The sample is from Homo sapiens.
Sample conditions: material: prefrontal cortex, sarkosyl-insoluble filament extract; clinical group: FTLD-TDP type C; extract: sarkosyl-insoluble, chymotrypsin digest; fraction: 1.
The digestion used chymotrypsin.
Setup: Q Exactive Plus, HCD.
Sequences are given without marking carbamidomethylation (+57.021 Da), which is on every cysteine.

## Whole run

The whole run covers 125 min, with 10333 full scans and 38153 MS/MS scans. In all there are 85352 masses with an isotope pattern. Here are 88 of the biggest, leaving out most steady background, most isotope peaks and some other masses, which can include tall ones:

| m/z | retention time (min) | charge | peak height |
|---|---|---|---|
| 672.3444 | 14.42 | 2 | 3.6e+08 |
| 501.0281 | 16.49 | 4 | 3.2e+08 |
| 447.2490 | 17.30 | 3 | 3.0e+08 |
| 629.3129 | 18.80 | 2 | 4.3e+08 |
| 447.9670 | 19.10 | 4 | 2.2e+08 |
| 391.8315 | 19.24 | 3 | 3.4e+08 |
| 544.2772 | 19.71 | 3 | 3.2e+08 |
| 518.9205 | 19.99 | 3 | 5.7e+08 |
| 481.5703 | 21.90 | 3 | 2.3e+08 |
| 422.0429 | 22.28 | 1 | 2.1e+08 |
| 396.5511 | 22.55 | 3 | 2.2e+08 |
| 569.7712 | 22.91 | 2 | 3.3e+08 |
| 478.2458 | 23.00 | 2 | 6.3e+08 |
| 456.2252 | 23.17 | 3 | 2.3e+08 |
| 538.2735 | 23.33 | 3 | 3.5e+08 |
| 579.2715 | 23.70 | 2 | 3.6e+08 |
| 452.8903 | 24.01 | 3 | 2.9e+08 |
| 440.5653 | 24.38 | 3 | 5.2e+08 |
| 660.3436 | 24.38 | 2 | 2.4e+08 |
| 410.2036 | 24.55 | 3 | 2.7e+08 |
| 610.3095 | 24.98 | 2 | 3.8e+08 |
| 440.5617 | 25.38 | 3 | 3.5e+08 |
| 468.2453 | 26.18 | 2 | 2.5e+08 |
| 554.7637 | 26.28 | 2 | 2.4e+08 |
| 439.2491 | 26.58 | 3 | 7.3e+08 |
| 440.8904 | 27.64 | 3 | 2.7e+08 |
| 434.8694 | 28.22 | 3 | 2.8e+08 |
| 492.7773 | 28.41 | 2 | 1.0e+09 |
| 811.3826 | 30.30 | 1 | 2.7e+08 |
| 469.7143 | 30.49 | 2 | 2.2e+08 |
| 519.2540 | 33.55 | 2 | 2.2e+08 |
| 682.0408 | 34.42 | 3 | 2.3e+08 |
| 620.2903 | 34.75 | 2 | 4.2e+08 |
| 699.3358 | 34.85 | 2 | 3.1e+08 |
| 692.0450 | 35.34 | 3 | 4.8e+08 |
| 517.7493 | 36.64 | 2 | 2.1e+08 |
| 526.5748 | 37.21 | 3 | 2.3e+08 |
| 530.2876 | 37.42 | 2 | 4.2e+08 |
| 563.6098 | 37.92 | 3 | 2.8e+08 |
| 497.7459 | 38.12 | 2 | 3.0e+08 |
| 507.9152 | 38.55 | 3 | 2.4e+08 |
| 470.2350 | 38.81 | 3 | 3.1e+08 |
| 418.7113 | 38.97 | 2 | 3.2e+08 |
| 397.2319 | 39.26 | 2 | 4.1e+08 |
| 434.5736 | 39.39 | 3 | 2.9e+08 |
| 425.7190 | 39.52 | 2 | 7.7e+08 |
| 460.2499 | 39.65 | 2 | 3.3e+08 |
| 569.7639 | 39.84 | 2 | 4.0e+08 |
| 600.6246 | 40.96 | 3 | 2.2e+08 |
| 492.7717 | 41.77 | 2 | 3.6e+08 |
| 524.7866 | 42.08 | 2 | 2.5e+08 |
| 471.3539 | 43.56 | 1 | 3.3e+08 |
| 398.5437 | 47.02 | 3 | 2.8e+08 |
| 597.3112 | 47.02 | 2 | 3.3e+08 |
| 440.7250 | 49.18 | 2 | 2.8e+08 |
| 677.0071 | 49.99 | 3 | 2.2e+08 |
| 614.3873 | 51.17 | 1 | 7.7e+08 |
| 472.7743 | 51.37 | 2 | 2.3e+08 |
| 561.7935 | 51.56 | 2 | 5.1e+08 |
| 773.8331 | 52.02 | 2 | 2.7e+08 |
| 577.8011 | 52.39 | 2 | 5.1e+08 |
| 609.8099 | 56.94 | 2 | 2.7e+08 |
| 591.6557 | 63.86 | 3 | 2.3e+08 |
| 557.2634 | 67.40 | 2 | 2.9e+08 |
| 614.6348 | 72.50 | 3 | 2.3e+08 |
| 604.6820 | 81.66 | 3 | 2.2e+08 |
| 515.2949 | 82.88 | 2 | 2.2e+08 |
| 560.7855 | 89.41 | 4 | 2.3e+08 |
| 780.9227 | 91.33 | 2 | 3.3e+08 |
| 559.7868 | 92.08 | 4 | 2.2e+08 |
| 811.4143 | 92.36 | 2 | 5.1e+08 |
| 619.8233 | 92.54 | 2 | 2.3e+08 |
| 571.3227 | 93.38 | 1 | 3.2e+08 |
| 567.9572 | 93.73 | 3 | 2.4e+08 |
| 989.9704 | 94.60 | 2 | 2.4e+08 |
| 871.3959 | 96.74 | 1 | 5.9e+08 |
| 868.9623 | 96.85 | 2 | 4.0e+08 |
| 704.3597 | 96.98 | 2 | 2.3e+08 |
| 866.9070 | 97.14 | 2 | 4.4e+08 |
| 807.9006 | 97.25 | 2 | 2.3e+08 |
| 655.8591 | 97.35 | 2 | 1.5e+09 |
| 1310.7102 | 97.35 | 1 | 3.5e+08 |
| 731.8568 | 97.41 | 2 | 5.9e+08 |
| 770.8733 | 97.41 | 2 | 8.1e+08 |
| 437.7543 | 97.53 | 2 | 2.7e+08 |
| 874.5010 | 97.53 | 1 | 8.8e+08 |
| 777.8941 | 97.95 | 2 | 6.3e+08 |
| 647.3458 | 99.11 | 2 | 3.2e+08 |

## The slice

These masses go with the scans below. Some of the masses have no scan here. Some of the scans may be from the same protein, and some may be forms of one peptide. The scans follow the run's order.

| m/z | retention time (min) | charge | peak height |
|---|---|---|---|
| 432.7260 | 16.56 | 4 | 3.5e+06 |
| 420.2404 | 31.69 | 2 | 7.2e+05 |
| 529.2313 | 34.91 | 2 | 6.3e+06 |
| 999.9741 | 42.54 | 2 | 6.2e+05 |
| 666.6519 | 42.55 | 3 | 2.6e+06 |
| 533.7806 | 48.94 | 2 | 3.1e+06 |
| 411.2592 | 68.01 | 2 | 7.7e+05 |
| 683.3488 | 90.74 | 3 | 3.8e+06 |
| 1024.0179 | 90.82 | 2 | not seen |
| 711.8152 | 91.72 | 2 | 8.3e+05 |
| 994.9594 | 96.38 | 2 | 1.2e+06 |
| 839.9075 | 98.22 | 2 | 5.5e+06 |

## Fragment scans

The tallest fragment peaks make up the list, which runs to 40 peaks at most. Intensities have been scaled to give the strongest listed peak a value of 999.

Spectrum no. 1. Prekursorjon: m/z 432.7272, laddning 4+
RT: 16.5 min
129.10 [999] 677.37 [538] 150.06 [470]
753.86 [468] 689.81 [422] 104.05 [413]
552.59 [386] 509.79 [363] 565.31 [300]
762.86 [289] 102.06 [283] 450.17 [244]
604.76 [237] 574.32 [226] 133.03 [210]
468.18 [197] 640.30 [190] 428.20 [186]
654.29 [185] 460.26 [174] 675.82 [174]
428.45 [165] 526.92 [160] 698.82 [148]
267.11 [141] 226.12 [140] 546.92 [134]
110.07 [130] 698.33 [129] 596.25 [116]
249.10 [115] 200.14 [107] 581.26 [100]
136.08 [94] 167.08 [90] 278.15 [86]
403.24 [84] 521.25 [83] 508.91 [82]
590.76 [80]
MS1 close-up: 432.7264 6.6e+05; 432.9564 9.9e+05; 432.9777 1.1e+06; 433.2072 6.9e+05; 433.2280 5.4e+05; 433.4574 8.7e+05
Peaks accounted for: 102.06 is a1, 110.07 is immonium H, 136.08 is immonium Y, 249.10 is b2-18, 267.11 is b2, 403.24 is y6^2+, 450.17 is b4-18, 460.26 is y7^2+, 468.18 is b4, 509.79 is y8^2+, 565.31 is y9-18^2+, 574.32 is y9^2+, 581.26 is b5, 677.37 is y5
Proposed peptides:
1. EHSNLEVNKPKNRY (prob. 0.99)

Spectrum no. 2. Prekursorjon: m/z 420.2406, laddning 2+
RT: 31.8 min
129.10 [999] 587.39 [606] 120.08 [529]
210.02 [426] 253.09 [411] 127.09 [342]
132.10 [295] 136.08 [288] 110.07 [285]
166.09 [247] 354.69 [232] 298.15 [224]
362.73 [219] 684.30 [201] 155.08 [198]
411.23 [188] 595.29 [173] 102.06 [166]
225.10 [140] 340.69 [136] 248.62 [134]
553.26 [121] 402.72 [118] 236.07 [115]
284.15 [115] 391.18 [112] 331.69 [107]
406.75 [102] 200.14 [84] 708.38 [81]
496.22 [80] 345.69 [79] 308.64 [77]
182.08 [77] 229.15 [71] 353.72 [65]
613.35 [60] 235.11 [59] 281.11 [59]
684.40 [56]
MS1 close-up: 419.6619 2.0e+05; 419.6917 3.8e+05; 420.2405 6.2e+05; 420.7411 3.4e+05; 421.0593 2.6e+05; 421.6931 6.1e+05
Peaks accounted for: 110.07 is immonium H, 132.10 is y1, 225.10 is a2, 248.62 is b4^2+, 253.09 is b2, 298.15 is b5^2+, 345.69 is b6-18^2+, 353.72 is y6-18^2+, 354.69 is b6^2+, 362.73 is y6^2+, 411.23 is precursor-18^2+, 496.22 is b4, 587.39 is y5, 595.29 is b5, 708.38 is b6
Proposed peptides:
1. DHSRVIL (prob. 0.65)
2. DHSRVLL (prob. 0.30)
Leucine and isoleucine cannot be told apart here.

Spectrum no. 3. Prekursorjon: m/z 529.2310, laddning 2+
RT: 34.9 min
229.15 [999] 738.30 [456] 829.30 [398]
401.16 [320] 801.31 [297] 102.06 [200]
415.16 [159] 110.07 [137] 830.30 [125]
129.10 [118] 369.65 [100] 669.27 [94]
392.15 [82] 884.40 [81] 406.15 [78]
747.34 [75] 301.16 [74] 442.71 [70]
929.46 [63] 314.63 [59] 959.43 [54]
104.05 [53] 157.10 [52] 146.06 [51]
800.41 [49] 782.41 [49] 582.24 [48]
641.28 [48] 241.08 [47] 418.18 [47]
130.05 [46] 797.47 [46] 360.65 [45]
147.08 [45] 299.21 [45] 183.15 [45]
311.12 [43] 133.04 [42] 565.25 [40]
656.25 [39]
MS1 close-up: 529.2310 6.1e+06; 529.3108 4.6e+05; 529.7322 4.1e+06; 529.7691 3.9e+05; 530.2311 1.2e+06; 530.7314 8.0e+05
Peaks accounted for: 104.05 is immonium M, 110.07 is immonium H, 133.04 is immonium C(cam), 146.06 is a1, 229.15 is y2, 311.12 is b2, 406.15 is b6-18^2+, 415.16 is b6^2+, 442.71 is y7^2+, 582.24 is b4, 641.28 is a5, 669.27 is b5, 747.34 is y6, 801.31 is a6, 829.30 is b6, 884.40 is y7
Proposed peptides:
1. (ac)-MHRDSCPL (prob. 0.99)

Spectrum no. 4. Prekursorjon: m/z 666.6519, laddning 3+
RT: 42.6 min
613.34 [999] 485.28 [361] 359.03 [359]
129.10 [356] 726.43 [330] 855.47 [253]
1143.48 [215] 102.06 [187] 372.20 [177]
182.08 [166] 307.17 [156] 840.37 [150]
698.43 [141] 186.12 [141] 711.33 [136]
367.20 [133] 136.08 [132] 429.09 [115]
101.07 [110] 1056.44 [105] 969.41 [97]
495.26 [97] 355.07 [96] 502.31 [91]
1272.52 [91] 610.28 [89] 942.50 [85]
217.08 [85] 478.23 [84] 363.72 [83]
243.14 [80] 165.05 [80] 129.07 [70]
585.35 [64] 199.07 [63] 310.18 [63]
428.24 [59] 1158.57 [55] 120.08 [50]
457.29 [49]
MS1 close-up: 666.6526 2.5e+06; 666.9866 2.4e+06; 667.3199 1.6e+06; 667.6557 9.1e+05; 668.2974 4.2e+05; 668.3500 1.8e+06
Peaks accounted for: 101.07 is immonium Q, 102.06 is immonium E, 129.07 is internal GA, 136.08 is immonium Y, 182.08 is y1, 186.12 is internal GK, 199.07 is internal ES-18, 217.08 is internal ES, 243.14 is internal IE, 307.17 is b6^2+, 310.18 is y2, 363.72 is b7^2+, 367.20 is y3, 372.20 is b4, 428.24 is b8^2+, 457.29 is a5, 478.23 is y4-17, 485.28 is b5, 495.26 is y4, 585.35 is a6, 610.28 is y5, 613.34 is b6, 698.43 is a7, 711.33 is y6, 726.43 is b7, 840.37 is y7, 855.47 is b8, 942.50 is b9, 969.41 is y8, 1056.44 is y9, 1143.48 is y10, 1158.57 is b11, 1272.52 is y11
Proposed peptides:
1. RSGALQIESSEETDQGKY (prob. 0.99)

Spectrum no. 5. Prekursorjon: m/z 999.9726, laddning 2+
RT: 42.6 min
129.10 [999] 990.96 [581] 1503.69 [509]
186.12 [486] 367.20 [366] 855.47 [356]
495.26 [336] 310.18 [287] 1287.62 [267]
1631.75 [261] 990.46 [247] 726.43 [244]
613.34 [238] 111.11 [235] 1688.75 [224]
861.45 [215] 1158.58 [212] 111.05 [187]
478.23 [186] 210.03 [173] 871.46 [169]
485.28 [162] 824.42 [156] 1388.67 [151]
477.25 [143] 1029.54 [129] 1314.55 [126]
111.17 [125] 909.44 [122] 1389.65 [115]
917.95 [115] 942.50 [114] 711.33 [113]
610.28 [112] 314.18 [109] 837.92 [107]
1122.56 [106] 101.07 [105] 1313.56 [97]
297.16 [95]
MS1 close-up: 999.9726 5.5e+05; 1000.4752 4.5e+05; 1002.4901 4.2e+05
Peaks accounted for: 101.07 is immonium Q, 186.12 is internal GK, 310.18 is y2, 314.18 is internal QGK, 367.20 is y3, 477.25 is y4-18, 478.23 is y4-17, 485.28 is b5, 495.26 is y4, 610.28 is y5, 613.34 is b6, 711.33 is y6, 726.43 is b7, 855.47 is b8, 942.50 is b9, 990.46 is precursor-18^2+, 990.96 is precursor-17^2+, 1029.54 is b10, 1158.58 is b11, 1287.62 is b12, 1388.67 is b13, 1503.69 is b14, 1631.75 is b15
Proposed peptides:
1. RSGALQIESSEETDQGKY as its M+1 isotope (prob. 0.99)

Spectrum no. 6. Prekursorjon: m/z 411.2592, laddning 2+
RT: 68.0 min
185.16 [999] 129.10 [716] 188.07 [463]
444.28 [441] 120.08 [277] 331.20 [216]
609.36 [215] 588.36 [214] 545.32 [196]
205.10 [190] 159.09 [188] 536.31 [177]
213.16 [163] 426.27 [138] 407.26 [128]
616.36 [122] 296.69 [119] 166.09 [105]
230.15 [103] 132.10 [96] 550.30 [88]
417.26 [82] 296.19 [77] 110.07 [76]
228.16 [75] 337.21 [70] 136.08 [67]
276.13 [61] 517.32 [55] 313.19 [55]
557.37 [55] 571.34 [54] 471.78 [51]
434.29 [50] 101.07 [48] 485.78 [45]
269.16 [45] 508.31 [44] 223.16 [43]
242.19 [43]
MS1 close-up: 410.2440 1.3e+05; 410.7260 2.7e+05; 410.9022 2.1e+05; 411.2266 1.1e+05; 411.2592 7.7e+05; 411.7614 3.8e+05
Peaks accounted for: 120.08 is immonium F, 166.09 is y1, 185.16 is a2, 213.16 is b2, 313.19 is internal TTK-18, 331.20 is internal TTK, 407.26 is y3, 444.28 is internal ITTK, 508.31 is y4, 609.36 is y5
Proposed peptides:
1. VITTKIF (prob. 0.80)

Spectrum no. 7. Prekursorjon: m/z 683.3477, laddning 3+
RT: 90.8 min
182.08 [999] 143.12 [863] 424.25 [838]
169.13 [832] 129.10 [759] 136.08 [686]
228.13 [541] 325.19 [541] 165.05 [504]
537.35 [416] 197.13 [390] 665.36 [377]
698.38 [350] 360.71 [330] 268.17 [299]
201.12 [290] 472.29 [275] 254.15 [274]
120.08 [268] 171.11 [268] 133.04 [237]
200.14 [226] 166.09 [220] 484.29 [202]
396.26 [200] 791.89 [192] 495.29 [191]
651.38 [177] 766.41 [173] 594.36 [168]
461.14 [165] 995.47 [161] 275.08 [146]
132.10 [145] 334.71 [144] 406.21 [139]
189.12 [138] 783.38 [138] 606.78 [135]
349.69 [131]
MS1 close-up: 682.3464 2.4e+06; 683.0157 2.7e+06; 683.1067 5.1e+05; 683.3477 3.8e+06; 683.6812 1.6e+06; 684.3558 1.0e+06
Peaks accounted for: 133.04 is immonium C(cam), 136.08 is immonium Y, 143.12 is a2, 171.11 is b2, 182.08 is y1, 228.13 is internal VGA, 254.15 is internal PVG, 268.17 is b3, 325.19 is internal PVGA, 424.25 is b5, 461.14 is internal NCAD, 495.29 is b6, 594.36 is b7, 665.36 is y6, 766.41 is y7, 995.47 is y9
Proposed peptides:
1. GLPVGAVINCADNTGAKNLY as its M+1 isotope (prob. 0.90)

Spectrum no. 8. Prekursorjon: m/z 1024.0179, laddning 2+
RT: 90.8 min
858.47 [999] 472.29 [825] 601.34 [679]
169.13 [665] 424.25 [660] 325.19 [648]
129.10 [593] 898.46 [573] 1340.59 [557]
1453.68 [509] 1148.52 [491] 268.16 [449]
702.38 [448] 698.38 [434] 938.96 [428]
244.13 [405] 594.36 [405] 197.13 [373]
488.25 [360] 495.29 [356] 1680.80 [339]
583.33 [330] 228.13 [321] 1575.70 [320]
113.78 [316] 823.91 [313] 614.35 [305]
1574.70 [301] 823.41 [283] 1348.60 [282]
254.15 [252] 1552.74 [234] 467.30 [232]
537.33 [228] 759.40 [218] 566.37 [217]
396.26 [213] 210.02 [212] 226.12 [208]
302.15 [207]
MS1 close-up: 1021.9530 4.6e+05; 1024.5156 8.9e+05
Peaks accounted for: 228.13 is internal VGA, 254.15 is internal PVG, 268.16 is b3, 325.19 is internal PVGA, 396.26 is a5, 424.25 is b5, 467.30 is a6, 495.29 is b6, 566.37 is a7, 594.36 is b7, 938.96 is y18^2+, 1340.59 is y12, 1453.68 is y13, 1552.74 is y14, 1680.80 is y16
Proposed peptides:
1. GLPVGAVINCADNTGAKNLY (prob. 0.90)

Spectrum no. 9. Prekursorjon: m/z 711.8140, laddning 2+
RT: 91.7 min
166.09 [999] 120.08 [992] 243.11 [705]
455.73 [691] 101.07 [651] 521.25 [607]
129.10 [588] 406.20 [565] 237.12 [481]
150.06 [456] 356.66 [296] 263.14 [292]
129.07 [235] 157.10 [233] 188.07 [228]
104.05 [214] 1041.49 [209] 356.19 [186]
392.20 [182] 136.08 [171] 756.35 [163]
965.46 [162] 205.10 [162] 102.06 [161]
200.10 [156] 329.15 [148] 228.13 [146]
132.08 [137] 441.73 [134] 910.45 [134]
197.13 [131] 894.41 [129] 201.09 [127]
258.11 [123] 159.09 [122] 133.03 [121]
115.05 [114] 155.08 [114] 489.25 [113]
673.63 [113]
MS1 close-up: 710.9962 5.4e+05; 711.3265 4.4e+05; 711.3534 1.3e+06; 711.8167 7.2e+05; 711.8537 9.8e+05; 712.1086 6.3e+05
Peaks accounted for: 101.07 is immonium Q, 102.06 is immonium E, 104.05 is immonium M, 115.05 is b2, 150.06 is y1, 243.11 is b3, 263.14 is y2, 356.19 is b4
Proposed peptides:
1. GGQITDEMAEQLM (prob. 0.85)

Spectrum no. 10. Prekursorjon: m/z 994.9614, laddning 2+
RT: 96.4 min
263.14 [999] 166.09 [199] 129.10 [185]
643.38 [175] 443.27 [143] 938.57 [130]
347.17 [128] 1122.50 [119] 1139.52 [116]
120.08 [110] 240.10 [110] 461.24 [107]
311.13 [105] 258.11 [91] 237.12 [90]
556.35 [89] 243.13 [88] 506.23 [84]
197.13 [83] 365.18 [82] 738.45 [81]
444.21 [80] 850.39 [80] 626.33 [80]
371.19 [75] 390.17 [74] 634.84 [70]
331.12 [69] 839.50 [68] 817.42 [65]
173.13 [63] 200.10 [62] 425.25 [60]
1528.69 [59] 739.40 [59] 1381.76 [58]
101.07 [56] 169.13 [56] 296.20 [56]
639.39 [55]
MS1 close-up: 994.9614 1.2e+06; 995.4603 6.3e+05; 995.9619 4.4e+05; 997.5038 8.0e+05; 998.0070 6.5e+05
Peaks accounted for: 101.07 is a1, 120.08 is immonium F, 166.09 is y1, 169.13 is internal VP-28, 197.13 is internal VP, 263.14 is y2, 390.17 is internal PEY, 461.24 is y4, 506.23 is internal PDHGV, 850.39 is y7, 1122.50 is b10-17, 1139.52 is b10, 1528.69 is b13
Proposed peptides:
1. QFTAWPDHGVPEYPTPF (prob. 0.90)
Looks chimeric with: TVKNLSPVVSNELLEQAF (2+, m/z 994.54): 237.12 is y2, 365.18 is y3, 556.35 is b5, 643.38 is b6, 839.50 is b8, 938.57 is b9, 1381.76 is b13

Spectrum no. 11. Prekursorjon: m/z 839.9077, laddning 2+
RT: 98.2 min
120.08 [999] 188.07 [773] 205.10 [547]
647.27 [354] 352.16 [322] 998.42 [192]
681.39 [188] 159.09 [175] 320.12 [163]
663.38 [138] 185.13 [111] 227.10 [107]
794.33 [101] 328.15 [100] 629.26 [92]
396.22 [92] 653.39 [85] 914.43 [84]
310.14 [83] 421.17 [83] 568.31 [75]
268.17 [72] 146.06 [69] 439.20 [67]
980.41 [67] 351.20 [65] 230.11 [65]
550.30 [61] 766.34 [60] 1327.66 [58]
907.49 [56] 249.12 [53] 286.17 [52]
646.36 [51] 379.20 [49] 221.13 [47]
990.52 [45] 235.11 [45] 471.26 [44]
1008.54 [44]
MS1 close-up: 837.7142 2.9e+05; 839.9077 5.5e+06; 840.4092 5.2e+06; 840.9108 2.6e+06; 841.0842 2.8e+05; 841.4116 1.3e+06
Peaks accounted for: 120.08 is immonium F, 159.09 is immonium W, 185.13 is b2, 205.10 is y1, 221.13 is internal TF-28, 227.10 is internal PE, 230.11 is internal TQ, 249.12 is internal TF, 268.17 is b3-18, 286.17 is b3, 310.14 is internal PET-18, 320.12 is internal FGD, 328.15 is internal PET, 352.16 is y2, 396.22 is b4-18, 421.17 is internal TFGD, 471.26 is b5, 550.30 is b6-18, 568.31 is b6, 647.27 is internal PETFGD, 653.39 is a7, 663.38 is b7-18, 681.39 is b7, 907.49 is b9, 980.41 is y8-18, 990.52 is b10-18, 998.42 is y8, 1008.54 is b10, 1327.66 is b13
Proposed peptides:
1. IATQGPLPETFGDFW (prob. 0.99)

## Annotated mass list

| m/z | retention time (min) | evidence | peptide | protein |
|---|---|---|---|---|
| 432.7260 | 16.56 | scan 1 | EHSNLEVNKPKNRY | PTPRS (or a close relative) |
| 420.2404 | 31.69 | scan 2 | DHSRVIL (I or L uncertain) | PTPRS (or a close relative) |
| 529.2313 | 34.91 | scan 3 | (ac)-MHRDSCPL | SRSF3 |
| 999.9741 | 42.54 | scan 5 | RSGALQIESSEETDQGKY as its M+1 isotope | a variant or close relative of PTPRS |
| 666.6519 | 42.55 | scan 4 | RSGALQIESSEETDQGKY | a variant or close relative of PTPRS |
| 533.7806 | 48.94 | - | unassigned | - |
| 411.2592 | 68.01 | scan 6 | VITTKIF (uncertain) | KCNAB2 (or a close relative), if the peptide is right |
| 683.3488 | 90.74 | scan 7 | GLPVGAVINCADNTGAKNLY as its M+1 isotope | RPL23 |
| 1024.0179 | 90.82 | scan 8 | GLPVGAVINCADNTGAKNLY | RPL23 |
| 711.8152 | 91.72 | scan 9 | GGQITDEMAEQLM | KCNAB2 |
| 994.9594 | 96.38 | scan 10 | QFTAWPDHGVPEYPTPF | PTPRS |
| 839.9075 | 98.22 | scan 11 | IATQGPLPETFGDFW | PTPRS |

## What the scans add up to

- Scans 1, 2, 4, 5, 10 and 11: 5 peptides of Receptor-type tyrosine-protein phosphatase S (PTPRS, Q13332) or of its close relatives.